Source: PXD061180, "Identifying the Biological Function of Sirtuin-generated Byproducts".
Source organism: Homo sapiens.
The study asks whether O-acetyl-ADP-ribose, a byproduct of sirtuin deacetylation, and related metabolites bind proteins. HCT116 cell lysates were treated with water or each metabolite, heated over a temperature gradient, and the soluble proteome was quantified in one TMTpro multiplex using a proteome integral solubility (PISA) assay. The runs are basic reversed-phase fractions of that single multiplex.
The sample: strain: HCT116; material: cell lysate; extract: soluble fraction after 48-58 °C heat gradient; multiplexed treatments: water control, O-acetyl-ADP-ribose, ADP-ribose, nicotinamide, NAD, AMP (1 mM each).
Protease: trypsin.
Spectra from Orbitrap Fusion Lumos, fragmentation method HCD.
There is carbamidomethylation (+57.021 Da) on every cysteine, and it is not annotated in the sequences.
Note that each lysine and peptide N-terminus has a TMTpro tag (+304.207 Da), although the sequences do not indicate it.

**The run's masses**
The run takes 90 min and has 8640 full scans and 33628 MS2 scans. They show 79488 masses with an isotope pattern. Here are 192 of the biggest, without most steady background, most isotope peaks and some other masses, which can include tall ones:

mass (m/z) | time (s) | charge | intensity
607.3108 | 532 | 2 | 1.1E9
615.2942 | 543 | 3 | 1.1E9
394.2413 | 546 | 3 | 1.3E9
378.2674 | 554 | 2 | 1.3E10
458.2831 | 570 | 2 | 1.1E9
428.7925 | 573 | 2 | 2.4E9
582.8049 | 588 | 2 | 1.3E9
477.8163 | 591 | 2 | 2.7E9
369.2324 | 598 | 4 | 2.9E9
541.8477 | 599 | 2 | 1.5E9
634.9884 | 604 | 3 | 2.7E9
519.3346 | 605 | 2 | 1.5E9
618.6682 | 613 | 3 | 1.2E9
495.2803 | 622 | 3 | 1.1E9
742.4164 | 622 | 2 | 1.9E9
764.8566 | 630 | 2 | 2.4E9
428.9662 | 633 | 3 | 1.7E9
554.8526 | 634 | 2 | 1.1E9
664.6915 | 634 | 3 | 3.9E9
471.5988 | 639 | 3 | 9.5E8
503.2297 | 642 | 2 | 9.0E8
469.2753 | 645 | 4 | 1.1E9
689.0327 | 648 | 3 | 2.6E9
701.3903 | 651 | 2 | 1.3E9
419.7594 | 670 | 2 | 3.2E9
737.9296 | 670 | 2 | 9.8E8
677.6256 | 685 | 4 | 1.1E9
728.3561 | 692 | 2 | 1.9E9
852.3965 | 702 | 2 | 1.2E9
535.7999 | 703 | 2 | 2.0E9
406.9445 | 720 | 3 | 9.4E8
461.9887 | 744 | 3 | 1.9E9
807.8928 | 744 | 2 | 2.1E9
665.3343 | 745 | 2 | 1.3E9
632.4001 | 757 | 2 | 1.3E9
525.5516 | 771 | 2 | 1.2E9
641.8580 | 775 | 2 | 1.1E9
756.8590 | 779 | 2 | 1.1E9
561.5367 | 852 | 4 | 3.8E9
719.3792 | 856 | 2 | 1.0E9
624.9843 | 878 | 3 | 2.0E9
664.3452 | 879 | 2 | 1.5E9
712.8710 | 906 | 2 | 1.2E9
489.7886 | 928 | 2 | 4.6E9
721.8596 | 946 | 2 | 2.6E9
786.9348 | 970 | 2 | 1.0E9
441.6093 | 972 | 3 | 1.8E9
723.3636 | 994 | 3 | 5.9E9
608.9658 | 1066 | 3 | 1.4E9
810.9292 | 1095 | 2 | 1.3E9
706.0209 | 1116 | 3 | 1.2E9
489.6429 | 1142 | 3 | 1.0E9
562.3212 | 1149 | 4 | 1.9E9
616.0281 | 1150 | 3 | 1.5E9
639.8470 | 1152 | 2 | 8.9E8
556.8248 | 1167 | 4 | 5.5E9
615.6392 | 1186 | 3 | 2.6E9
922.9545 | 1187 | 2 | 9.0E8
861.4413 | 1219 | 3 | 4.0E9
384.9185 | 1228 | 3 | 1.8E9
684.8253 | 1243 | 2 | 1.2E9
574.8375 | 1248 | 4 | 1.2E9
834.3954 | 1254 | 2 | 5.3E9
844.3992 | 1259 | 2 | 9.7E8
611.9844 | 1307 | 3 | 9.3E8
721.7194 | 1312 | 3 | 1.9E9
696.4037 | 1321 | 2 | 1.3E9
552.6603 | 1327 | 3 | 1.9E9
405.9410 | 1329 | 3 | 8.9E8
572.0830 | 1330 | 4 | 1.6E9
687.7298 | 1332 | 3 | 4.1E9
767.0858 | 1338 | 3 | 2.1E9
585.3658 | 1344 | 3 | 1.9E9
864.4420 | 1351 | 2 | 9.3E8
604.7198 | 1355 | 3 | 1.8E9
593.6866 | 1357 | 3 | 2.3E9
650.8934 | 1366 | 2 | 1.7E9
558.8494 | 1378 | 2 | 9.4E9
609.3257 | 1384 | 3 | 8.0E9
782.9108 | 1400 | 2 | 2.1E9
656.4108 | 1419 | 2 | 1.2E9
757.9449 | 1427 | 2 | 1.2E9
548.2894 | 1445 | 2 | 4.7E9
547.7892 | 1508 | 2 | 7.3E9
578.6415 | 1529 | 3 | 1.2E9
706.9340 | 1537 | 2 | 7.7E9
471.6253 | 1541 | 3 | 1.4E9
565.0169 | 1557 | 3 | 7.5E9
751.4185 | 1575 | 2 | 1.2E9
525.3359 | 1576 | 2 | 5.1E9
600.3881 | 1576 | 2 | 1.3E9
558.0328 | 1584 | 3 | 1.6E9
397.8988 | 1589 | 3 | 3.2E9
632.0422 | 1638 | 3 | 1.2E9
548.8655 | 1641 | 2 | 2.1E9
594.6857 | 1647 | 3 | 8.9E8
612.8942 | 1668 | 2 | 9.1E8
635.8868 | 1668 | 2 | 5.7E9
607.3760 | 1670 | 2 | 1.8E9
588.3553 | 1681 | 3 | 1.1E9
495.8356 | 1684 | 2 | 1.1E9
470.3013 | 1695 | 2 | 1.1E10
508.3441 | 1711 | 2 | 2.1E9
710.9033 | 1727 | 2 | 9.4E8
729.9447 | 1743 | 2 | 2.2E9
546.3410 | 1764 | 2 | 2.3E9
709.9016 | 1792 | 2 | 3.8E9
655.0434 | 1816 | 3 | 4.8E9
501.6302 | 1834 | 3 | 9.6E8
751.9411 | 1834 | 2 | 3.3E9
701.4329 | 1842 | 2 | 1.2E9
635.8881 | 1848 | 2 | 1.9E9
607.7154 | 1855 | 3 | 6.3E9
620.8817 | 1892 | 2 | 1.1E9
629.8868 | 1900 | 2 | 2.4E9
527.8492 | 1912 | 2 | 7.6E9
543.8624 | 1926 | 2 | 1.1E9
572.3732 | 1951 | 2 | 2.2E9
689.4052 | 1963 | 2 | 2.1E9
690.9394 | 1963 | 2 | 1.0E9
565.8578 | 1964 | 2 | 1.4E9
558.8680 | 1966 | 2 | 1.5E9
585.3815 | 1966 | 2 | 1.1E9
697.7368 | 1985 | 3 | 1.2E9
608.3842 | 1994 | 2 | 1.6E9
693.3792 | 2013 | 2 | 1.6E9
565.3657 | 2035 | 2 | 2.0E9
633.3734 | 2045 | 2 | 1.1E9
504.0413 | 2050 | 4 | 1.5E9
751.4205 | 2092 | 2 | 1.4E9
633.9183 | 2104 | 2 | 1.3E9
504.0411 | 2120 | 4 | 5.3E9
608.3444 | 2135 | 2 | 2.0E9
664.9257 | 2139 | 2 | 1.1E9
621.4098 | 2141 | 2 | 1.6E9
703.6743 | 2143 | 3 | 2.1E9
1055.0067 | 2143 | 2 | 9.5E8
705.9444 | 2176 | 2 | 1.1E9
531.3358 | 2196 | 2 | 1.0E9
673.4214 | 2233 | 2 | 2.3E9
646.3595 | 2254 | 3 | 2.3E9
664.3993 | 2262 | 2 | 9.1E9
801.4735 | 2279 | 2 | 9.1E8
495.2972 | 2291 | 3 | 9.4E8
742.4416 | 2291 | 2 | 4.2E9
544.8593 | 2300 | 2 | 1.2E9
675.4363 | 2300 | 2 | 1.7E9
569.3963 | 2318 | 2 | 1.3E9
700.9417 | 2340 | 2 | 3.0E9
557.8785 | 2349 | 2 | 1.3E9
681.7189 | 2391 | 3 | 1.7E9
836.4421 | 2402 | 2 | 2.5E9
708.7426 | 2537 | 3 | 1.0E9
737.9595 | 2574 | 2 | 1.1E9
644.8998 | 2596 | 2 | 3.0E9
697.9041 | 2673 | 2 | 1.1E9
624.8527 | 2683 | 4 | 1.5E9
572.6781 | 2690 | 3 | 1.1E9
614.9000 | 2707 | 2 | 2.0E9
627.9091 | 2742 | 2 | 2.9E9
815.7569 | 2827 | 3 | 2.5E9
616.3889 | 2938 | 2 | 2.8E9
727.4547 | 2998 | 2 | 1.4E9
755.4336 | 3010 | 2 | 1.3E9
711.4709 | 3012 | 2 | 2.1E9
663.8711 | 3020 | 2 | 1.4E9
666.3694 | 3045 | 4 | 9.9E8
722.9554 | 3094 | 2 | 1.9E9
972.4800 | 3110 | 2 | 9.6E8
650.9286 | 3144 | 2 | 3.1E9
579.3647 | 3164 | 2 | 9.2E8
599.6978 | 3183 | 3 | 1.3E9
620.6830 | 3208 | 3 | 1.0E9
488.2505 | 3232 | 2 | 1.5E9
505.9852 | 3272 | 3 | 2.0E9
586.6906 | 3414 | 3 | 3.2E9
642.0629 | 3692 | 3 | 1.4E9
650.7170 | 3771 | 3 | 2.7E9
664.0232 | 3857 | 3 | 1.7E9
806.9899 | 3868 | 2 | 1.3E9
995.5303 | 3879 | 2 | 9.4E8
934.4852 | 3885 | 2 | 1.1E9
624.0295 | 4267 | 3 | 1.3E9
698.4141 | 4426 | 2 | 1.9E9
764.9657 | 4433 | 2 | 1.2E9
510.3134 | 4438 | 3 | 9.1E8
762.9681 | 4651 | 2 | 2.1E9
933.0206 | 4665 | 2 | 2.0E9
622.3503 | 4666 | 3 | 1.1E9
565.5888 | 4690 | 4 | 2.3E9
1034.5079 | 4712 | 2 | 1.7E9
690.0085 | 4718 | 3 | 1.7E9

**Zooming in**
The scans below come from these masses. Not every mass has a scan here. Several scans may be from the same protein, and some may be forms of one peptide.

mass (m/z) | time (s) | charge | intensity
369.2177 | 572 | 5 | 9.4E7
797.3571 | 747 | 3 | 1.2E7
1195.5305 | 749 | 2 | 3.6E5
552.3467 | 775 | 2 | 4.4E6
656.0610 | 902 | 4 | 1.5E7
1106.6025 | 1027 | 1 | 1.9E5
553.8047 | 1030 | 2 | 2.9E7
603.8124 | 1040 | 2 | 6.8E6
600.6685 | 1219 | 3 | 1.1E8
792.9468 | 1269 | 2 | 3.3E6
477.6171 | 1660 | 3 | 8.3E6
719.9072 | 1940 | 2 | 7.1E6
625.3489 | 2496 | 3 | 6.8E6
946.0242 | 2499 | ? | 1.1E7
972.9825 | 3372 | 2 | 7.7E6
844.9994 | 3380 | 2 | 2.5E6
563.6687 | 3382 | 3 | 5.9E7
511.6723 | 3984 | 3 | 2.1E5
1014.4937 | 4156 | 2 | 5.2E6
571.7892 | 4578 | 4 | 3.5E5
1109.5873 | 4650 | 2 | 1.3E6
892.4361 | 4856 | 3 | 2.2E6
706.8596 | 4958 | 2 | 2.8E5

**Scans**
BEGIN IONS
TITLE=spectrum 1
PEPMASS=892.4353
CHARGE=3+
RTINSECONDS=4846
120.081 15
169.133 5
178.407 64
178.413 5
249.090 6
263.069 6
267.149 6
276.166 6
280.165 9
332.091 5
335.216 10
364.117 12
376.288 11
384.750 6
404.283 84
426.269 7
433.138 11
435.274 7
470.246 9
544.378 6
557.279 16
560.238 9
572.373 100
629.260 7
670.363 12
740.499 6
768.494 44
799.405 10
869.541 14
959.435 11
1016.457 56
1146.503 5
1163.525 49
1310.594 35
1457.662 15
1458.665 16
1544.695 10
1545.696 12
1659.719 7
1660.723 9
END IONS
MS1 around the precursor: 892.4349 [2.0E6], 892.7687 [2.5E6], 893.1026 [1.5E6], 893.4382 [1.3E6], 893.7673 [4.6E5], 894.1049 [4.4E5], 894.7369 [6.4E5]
Peptide: VPAPVTM[Oxidation]DSFFFGCELSGHTR, secure
Source protein: Nucleoplasmin-3 (NPM3, O75607)
Ions assigned: 276.166 [y2], 470.246 [y4], 557.279 [y5], 670.363 [y6], 799.405 [y7], 959.435 [y8], 1016.457 [y9], 1163.525 [y10], 1310.594 [y11], 1457.662 [y12], 1544.695 [y13], 1659.719 [y14], 404.283 [b1], 572.373 [b3], 768.494 [b5], 869.541 [b6], 1146.503 [y10-17], 376.288 [a1], 544.378 [a3], 740.499 [a5], 249.090 [internal-TM[Oxidation]], 263.069 [internal-M[Oxidation]D], 364.117 [internal-TM[Oxidation]D], 560.238 [internal-PVTM[Oxidation]D], 120.081 [imm(F)], 1458.665 [y12+i], 1545.696 [y13+i], 1660.723 [y14+i]

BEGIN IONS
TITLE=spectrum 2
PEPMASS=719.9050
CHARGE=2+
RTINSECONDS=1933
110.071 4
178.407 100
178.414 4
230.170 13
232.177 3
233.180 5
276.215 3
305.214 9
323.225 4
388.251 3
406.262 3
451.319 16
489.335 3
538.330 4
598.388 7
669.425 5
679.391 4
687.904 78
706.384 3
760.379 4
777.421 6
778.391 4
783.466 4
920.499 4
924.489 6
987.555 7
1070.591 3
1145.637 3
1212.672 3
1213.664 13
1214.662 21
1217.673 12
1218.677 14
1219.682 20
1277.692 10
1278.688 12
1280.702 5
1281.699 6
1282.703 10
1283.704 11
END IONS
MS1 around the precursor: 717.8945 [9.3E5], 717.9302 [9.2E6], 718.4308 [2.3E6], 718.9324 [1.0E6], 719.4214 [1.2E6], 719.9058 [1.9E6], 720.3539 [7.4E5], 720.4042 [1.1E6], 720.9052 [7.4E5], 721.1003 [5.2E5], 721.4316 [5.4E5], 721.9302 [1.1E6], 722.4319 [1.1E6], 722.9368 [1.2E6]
Peptide: M[Oxidation]GFNAFK, probable
Source protein: Grancalcin (GCA, P28676)
Ions assigned: 451.319 [y1], 598.388 [y2], 669.425 [y3], 783.466 [y4], 987.555 [y6], 706.384 [b4-64], 777.421 [b5-64], 924.489 [b6-64], 687.904 [parent-64^2], 305.214 [whole tag]

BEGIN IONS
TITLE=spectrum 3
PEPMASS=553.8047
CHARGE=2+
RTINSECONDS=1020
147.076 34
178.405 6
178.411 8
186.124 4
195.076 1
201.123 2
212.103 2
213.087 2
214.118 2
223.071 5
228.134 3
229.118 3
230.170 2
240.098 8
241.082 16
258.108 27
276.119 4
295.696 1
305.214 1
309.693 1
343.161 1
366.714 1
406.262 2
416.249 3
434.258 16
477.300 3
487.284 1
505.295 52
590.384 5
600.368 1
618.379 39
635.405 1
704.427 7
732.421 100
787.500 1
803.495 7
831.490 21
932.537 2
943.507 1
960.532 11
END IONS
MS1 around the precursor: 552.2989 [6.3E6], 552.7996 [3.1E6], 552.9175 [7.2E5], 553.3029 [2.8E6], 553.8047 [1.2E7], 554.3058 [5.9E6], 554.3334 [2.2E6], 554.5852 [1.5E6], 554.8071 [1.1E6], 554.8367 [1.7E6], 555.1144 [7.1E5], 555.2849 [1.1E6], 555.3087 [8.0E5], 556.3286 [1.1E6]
Peptide: EAINVEQ, secure
Source protein: Ras-related protein Rab-7a (RAB7A, P51149)
Ions assigned: 147.076 [y1], 276.119 [y2], 434.258 [b1], 505.295 [b2], 618.379 [b3], 732.421 [b4], 831.490 [b5], 960.532 [b6], 258.108 [y2-18], 487.284 [b2-18], 600.368 [b3-18], 943.507 [b6-17], 406.262 [a1], 477.300 [a2], 590.384 [a3], 704.427 [a4], 803.495 [a5], 932.537 [a6], 186.124 [internal-NV-28], 201.123 [internal-VE-28], 214.118 [internal-NV], 228.134 [internal-IN], 229.118 [internal-VE], 343.161 [internal-NVE], 305.214 [whole tag]

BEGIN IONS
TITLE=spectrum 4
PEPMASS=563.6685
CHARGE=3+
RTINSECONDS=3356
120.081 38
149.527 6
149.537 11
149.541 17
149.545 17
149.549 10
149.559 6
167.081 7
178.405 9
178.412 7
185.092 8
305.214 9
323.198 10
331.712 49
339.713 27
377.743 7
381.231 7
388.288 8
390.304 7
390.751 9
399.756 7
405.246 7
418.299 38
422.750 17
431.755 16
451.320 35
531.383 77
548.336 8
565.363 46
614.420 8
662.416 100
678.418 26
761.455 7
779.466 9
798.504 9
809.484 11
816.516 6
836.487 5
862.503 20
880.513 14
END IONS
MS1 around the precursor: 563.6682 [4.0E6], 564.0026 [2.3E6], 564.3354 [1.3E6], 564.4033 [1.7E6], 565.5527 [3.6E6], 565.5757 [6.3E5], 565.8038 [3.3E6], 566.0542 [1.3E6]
Peptide: ILM[Oxidation]TTFPNK, secure
Source protein: NSFL1 cofactor p47 (NSFL1C, Q9UNZ2)
Ions assigned: 451.320 [y1], 565.363 [y2], 662.416 [y3], 331.712 [y3^2], 809.484 [y4], 405.246 [y4^2], 418.299 [b1], 531.383 [b2], 678.418 [b3], 779.466 [b4], 880.513 [b5], 548.336 [y2-17], 323.198 [y3-17^2], 614.420 [b3-64], 761.455 [b4-18], 816.516 [b5-64], 862.503 [b5-18], 390.304 [a1], 120.081 [imm(F)], 305.214 [whole tag]

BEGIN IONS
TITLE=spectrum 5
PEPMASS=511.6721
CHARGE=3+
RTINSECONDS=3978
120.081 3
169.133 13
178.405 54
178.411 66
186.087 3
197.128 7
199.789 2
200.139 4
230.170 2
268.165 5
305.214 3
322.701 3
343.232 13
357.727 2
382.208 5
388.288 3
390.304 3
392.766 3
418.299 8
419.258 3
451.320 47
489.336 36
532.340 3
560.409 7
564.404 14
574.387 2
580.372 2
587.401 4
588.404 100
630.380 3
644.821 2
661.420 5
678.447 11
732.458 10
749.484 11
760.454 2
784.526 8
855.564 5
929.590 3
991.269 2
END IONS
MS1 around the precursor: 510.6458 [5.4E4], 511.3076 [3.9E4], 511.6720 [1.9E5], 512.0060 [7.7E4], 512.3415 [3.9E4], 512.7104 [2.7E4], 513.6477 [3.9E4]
Peptide: IAVPVANLK, secure
Source protein: Nucleoplasmin-3 (NPM3, O75607)
Ions assigned: 451.320 [y1], 564.404 [y2], 678.447 [y3], 749.484 [y4], 418.299 [b1], 489.336 [b2], 588.404 [b3], 784.526 [b5], 855.564 [b6], 661.420 [y3-17], 732.458 [y4-17], 390.304 [a1], 560.409 [a3], 169.133 [internal-VP-28], 186.087 [internal-AN], 197.128 [internal-VP], 268.165 [internal-AVP], 382.208 [internal-PVAN], 305.214 [whole tag]

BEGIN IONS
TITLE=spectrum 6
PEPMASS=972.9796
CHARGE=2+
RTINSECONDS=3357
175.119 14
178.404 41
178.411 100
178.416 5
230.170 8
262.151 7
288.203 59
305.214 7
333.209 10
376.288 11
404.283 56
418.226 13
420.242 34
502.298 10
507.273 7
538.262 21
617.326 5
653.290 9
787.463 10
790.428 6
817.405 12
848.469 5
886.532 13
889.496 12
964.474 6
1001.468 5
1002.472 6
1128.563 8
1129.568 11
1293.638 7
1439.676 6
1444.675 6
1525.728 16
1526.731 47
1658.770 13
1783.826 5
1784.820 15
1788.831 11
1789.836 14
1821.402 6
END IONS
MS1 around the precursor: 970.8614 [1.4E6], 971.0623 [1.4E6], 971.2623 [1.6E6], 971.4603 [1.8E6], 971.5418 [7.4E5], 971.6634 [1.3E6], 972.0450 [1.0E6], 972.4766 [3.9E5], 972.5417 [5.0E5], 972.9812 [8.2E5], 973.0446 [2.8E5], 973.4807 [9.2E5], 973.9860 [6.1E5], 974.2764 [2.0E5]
Peptide: not identified

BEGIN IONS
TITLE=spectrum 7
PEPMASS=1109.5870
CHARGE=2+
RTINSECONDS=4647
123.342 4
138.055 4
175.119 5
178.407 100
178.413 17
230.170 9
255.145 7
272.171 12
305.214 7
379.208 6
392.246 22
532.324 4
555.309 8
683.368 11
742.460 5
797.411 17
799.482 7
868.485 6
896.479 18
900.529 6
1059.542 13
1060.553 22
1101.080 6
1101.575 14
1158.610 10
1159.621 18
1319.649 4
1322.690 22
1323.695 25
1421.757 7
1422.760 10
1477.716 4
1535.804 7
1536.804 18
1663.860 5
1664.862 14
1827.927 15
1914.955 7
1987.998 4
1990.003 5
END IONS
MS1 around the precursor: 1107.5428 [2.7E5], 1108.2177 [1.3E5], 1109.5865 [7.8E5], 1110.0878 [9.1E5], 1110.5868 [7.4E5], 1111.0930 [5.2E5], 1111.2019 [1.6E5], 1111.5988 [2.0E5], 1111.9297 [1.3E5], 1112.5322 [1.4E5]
Peptide: SYQNVYVCTGPLFLPR, secure
Source protein: Endonuclease G, mitochondrial (ENDOG, Q14249)
Ions assigned: 175.119 [y1], 272.171 [y2], 532.324 [y4], 742.460 [y6], 799.482 [y7], 900.529 [y8], 1060.553 [y9], 1159.621 [y10], 1322.690 [y11], 1421.757 [y12], 1535.804 [y13], 1663.860 [y14], 392.246 [b1], 555.309 [b2], 683.368 [b3], 797.411 [b4], 896.479 [b5], 1059.542 [b6], 1158.610 [b7], 255.145 [y2-17], 868.485 [a5], 1101.080 [parent-17^2], 305.214 [whole tag], 1101.575 [parent-17^2+i], 1323.695 [y11+i], 1422.760 [y12+i]

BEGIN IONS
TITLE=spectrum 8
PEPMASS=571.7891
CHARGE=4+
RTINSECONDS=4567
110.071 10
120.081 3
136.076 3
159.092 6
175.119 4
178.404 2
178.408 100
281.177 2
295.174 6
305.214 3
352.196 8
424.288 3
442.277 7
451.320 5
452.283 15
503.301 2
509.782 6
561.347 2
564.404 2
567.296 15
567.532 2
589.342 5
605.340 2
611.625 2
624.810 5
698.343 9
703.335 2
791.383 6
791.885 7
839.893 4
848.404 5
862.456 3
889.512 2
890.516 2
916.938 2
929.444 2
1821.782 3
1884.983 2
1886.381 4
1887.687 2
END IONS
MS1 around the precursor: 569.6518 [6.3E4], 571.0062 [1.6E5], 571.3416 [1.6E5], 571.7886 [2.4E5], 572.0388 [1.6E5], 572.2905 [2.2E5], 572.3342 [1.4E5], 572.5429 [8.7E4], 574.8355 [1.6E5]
Peptide: FHNWFDDRAWYPLGR, secure
Source protein: Dolichyl-diphosphooligosaccharide--protein glycosyltransferase subunit STT3A (STT3A, P46977)
Ions assigned: 175.119 [y1], 442.277 [y4], 605.340 [y5], 862.456 [y7], 509.782 [y8^2], 567.296 [y9^2], 624.810 [y10^2], 698.343 [y11^2], 791.383 [y12^2], 848.404 [y13^2], 916.938 [y14^2], 611.625 [y14^3], 452.283 [b1], 589.342 [b2], 295.174 [b2^2], 352.196 [b3^2], 839.893 [y13-17^2], 703.335 [b8-17^2], 424.288 [a1], 561.347 [a2], 567.532 [parent-17^4], 110.071 [imm(H)], 120.081 [imm(F)], 136.076 [imm(Y)], 159.092 [imm(W)], 305.214 [whole tag], 791.885 [y12^2+i]

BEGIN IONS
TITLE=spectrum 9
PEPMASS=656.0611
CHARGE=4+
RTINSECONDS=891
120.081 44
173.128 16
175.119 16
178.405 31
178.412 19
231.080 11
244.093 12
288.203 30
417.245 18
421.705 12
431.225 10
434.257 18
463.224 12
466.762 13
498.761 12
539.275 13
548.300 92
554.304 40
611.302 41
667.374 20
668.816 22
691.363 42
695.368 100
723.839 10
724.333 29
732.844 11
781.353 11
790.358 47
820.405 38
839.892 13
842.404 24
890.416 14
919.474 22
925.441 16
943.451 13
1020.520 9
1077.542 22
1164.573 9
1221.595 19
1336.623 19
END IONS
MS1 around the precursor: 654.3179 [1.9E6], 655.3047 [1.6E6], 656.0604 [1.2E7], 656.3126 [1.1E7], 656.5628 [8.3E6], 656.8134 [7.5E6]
Peptide: ENFM[Oxidation]TVDQDGSGTVEHHELR, secure
Source protein: Grancalcin (GCA, P28676)
Ions assigned: 175.119 [y1], 288.203 [y2], 417.245 [y3], 554.304 [y4], 691.363 [y5], 820.405 [y6], 919.474 [y7], 1020.520 [y8], 1077.542 [y9], 539.275 [y9^2], 1164.573 [y10], 1221.595 [y11], 611.302 [y11^2], 1336.623 [y12], 668.816 [y12^2], 732.844 [y13^2], 790.358 [y14^2], 839.892 [y15^2], 890.416 [y16^2], 434.257 [b1], 548.300 [b2], 695.368 [b3], 842.404 [b4], 943.451 [b5], 723.839 [y13-18^2], 724.333 [y13-17^2], 781.353 [y14-18^2], 925.441 [b5-18], 667.374 [a3], 244.093 [internal-DQ], 120.081 [imm(F)]

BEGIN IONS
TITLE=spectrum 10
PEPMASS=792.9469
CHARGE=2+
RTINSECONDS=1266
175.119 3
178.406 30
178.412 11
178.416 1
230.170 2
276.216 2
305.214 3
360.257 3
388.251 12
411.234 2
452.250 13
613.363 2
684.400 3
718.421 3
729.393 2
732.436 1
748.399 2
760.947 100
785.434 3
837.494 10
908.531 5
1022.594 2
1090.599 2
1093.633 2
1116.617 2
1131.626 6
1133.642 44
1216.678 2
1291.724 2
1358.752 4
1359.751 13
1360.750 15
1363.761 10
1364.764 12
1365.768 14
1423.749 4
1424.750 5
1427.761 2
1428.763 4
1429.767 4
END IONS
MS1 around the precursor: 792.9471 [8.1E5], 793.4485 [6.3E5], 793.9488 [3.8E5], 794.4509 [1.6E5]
Peptide: M[Oxidation]PQAPAGLAGPVR, favoured
Source protein: Small nuclear ribonucleoprotein-associated proteins B and B' (SNRPB, P14678), if the peptide is right
Ions assigned: 175.119 [y1], 837.494 [y9], 908.531 [y10], 1133.642 [y12], 452.250 [b1], 748.399 [b4], 411.234 [y4-17], 1116.617 [y12-17], 613.363 [b3-64], 684.400 [b4-64], 1022.594 [b8-64], 1093.633 [b9-64], 760.947 [parent-64^2], 305.214 [whole tag]

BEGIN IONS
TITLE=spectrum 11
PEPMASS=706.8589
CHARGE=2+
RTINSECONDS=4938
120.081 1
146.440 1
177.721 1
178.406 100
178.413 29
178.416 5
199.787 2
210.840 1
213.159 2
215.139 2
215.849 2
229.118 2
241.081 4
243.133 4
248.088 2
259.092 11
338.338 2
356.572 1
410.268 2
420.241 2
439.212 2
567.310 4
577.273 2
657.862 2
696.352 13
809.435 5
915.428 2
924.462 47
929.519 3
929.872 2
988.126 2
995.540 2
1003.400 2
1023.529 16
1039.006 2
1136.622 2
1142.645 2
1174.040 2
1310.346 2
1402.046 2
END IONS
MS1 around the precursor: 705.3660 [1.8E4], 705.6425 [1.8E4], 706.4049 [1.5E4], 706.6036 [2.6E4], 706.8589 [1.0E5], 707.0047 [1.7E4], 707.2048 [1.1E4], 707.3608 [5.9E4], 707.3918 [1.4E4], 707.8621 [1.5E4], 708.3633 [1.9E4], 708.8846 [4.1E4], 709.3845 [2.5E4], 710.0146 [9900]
Peptide: DFELDVLEE, secure
Source protein: Dolichyl-diphosphooligosaccharide--protein glycosyltransferase subunit STT3A (STT3A, P46977)
Ions assigned: 420.241 [b1], 567.310 [b2], 696.352 [b3], 809.435 [b4], 924.462 [b5], 1023.529 [b6], 1136.622 [b7], 259.092 [y2-18], 995.540 [a6], 120.081 [imm(F)]

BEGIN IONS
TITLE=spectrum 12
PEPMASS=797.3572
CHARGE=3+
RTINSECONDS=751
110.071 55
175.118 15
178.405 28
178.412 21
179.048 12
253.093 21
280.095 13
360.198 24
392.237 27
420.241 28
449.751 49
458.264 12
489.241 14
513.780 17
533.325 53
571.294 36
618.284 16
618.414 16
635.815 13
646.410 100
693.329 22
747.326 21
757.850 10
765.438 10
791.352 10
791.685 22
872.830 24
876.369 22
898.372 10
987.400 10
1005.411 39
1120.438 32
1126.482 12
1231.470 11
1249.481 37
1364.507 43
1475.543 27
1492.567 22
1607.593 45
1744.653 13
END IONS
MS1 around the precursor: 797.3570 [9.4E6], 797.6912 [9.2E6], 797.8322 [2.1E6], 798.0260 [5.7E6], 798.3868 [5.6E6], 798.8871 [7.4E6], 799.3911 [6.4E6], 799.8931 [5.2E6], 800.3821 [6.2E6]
Peptide: DLIHDQDEDEEEEEGQR, secure
Source protein: NSFL1 cofactor p47 (NSFL1C, Q9UNZ2)
Ions assigned: 175.118 [y1], 360.198 [y3], 489.241 [y4], 618.284 [y5], 747.326 [y6], 876.369 [y7], 1005.411 [y8], 1120.438 [y9], 1249.481 [y10], 1364.507 [y11], 1492.567 [y12], 1607.593 [y13], 1744.653 [y14], 872.830 [y14^2], 420.241 [b1], 533.325 [b2], 646.410 [b3], 392.237 [b4^2], 449.751 [b5^2], 513.780 [b6^2], 571.294 [b7^2], 635.815 [b8^2], 693.329 [b9^2], 757.850 [b10^2], 987.400 [y8-18], 1231.470 [y10-18], 1475.543 [y12-17], 618.414 [a3], 791.352 [parent-18^3], 791.685 [parent-17^3], 253.093 [internal-HD], 110.071 [imm(H)]

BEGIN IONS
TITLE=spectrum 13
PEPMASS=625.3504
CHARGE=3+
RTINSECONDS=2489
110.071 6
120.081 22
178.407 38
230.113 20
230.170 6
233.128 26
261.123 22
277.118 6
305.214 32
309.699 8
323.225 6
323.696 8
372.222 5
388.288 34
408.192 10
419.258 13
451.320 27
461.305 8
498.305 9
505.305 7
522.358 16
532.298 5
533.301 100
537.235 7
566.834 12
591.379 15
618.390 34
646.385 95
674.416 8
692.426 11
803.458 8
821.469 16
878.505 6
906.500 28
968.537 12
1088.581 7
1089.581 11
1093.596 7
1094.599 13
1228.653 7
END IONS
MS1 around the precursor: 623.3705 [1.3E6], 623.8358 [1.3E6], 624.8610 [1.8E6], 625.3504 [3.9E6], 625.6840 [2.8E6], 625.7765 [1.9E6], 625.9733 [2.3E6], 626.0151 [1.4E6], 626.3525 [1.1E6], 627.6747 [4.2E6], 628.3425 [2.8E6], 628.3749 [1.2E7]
Peptide: NNIPYFETS[Dehydrated]AK, probable; or NNIPYFET[Dehydrated]SAK, outside chance
Source protein: Ras-related protein Rab-7a (RAB7A, P51149)
Ions assigned for the first candidate: 451.320 [y1], 522.358 [y2], 591.379 [y3], 692.426 [y4], 821.469 [y5], 968.537 [y6], 1228.653 [y8], 419.258 [b1], 533.301 [b2], 646.385 [b3], 906.500 [b5], 674.416 [y4-18], 803.458 [y5-18], 505.305 [a2], 618.390 [a3], 878.505 [a5], 233.128 [internal-PY-28], 261.123 [internal-PY], 277.118 [internal-FE], 408.192 [internal-PYF], 537.235 [internal-PYFE], 120.081 [imm(F)], 305.214 [whole tag]

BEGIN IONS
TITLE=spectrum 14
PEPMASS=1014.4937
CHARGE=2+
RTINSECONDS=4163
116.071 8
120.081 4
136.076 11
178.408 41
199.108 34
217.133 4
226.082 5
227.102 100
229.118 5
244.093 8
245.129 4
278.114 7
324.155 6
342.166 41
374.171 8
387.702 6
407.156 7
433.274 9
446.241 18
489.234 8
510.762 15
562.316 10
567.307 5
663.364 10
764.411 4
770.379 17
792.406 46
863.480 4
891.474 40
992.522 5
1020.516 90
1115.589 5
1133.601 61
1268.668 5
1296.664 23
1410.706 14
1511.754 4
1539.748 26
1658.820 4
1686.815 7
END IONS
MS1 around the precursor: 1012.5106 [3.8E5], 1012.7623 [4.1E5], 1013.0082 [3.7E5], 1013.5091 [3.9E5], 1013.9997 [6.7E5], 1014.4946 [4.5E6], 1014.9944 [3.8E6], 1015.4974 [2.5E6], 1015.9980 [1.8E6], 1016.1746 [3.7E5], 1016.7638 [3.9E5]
Peptide: QETEVELYNEFPEP, secure
Source protein: Ras-related protein Rab-7a (RAB7A, P51149)
Ions assigned: 116.071 [y1], 342.166 [y3], 489.234 [y4], 433.274 [b1], 562.316 [b2], 663.364 [b3], 792.406 [b4], 891.474 [b5], 1020.516 [b6], 1133.601 [b7], 1296.664 [b8], 1410.706 [b9], 1539.748 [b10], 1686.815 [b11], 227.102 [y2-18], 324.155 [y3-18], 1115.589 [b7-18], 764.411 [a4], 863.480 [a5], 992.522 [a6], 1268.668 [a8], 1511.754 [a10], 1658.820 [a11], 217.133 [internal-FP-28], 226.082 [internal-NE-18], 229.118 [internal-EV], 244.093 [internal-NE], 245.129 [internal-FP], 278.114 [internal-YN], 374.171 [internal-EFP], 407.156 [internal-YNE], 120.081 [imm(F)], 136.076 [imm(Y)]

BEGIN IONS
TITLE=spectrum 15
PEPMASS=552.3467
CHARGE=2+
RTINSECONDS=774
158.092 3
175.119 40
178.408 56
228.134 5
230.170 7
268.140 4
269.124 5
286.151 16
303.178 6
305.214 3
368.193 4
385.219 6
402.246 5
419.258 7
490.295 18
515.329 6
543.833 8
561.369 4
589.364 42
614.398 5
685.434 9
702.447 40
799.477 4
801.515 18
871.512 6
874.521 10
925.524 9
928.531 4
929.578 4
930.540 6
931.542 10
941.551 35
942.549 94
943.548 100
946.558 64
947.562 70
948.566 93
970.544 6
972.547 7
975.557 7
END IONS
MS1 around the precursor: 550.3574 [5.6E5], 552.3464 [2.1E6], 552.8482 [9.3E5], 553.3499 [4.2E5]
Peptide: NAVIVQR, secure
Source protein: NSFL1 cofactor p47 (NSFL1C, Q9UNZ2)
Ions assigned: 175.119 [y1], 303.178 [y2], 402.246 [y3], 515.329 [y4], 614.398 [y5], 685.434 [y6], 419.258 [b1], 490.295 [b2], 589.364 [b3], 702.447 [b4], 801.515 [b5], 929.578 [b6], 158.092 [y1-17], 286.151 [y2-17], 385.219 [y3-17], 561.369 [a3], 543.833 [parent-17^2], 305.214 [whole tag]

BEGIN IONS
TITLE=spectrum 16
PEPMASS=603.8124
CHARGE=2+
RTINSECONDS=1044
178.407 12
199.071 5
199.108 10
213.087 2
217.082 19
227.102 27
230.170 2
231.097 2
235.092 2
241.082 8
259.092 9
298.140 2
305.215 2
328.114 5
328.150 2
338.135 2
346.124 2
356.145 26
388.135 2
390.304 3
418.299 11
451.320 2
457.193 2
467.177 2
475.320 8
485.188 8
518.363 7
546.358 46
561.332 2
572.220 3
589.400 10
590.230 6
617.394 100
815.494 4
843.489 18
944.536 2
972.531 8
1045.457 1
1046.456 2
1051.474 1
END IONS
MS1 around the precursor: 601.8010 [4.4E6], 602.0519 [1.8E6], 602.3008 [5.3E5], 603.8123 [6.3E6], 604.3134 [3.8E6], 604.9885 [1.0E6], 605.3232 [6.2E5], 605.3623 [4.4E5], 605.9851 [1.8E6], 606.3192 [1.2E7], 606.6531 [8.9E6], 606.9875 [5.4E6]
Peptide: LGAAPEEES, secure
Source protein: NSFL1 cofactor p47 (NSFL1C, Q9UNZ2)
Ions assigned: 235.092 [y2], 590.230 [y5], 418.299 [b1], 475.320 [b2], 546.358 [b3], 617.394 [b4], 843.489 [b6], 972.531 [b7], 217.082 [y2-18], 346.124 [y3-18], 572.220 [y5-18], 390.304 [a1], 518.363 [a3], 589.400 [a4], 815.494 [a6], 944.536 [a7], 199.108 [internal-PE-28], 227.102 [internal-PE], 231.097 [internal-EE-28], 241.082 [internal-EE-18], 259.092 [internal-EE], 298.140 [internal-APE], 338.135 [internal-PEE-18], 356.145 [internal-PEE], 388.135 [internal-EEE], 485.188 [internal-PEEE], 305.215 [whole tag]

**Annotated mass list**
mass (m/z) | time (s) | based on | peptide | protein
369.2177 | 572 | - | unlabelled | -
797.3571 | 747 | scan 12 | DLIHDQDEDEEEEEGQR | NSFL1C
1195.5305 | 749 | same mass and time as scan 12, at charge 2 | DLIHDQDEDEEEEEGQR | NSFL1C
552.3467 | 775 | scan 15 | NAVIVQR | NSFL1C
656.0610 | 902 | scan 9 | ENFM[Oxidation]TVDQDGSGTVEHHELR | GCA
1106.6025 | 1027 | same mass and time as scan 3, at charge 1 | EAINVEQ | RAB7A
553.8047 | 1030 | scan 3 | EAINVEQ | RAB7A
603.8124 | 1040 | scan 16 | LGAAPEEES | NSFL1C
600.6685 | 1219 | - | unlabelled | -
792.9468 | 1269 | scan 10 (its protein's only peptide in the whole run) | M[Oxidation]PQAPAGLAGPVR (uncertain) | SNRPB, if the peptide is right (rests on one peptide)
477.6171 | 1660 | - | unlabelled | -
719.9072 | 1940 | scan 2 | M[Oxidation]GFNAFK | GCA
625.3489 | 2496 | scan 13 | NNIPYFETS[Dehydrated]AK (site uncertain) | RAB7A
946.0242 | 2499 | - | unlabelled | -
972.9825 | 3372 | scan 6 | unlabelled | -
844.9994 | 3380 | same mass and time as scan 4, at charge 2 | ILM[Oxidation]TTFPNK | NSFL1C
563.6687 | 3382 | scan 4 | ILM[Oxidation]TTFPNK | NSFL1C
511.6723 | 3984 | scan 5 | IAVPVANLK | NPM3
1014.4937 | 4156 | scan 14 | QETEVELYNEFPEP | RAB7A
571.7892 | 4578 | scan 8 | FHNWFDDRAWYPLGR | STT3A
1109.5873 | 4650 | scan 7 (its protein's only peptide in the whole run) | SYQNVYVCTGPLFLPR | ENDOG (rests on one peptide)
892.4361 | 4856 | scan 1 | VPAPVTM[Oxidation]DSFFFGCELSGHTR | NPM3
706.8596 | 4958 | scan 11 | DFELDVLEE | STT3A

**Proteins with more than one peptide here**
- Scans 1 and 5: 2 peptides of Nucleoplasmin-3 (NPM3, O75607). These scans cover residues 28-48 and 94-102 of its 178 residues.
- Scans 2 and 9: 2 peptides of Grancalcin (GCA, P28676). These scans cover residues 109-115 and 126-145 of its 217 residues.
- Scans 3, 13 and 14: 3 peptides of Ras-related protein Rab-7a (RAB7A, P51149). These scans cover residues 147-164 and 176-189 of its 207 residues.
- Scans 4, 12, 15 and 16: 4 peptides of NSFL1 cofactor p47 (NSFL1C, Q9UNZ2). These scans cover residues 77-93, 157-165, 338-346 and 362-368 of its 370 residues.
- Scans 8 and 11: 2 peptides of Dolichyl-diphosphooligosaccharide--protein glycosyltransferase subunit STT3A (STT3A, P46977). These scans cover residues 68-82 and 672-680 of its 705 residues.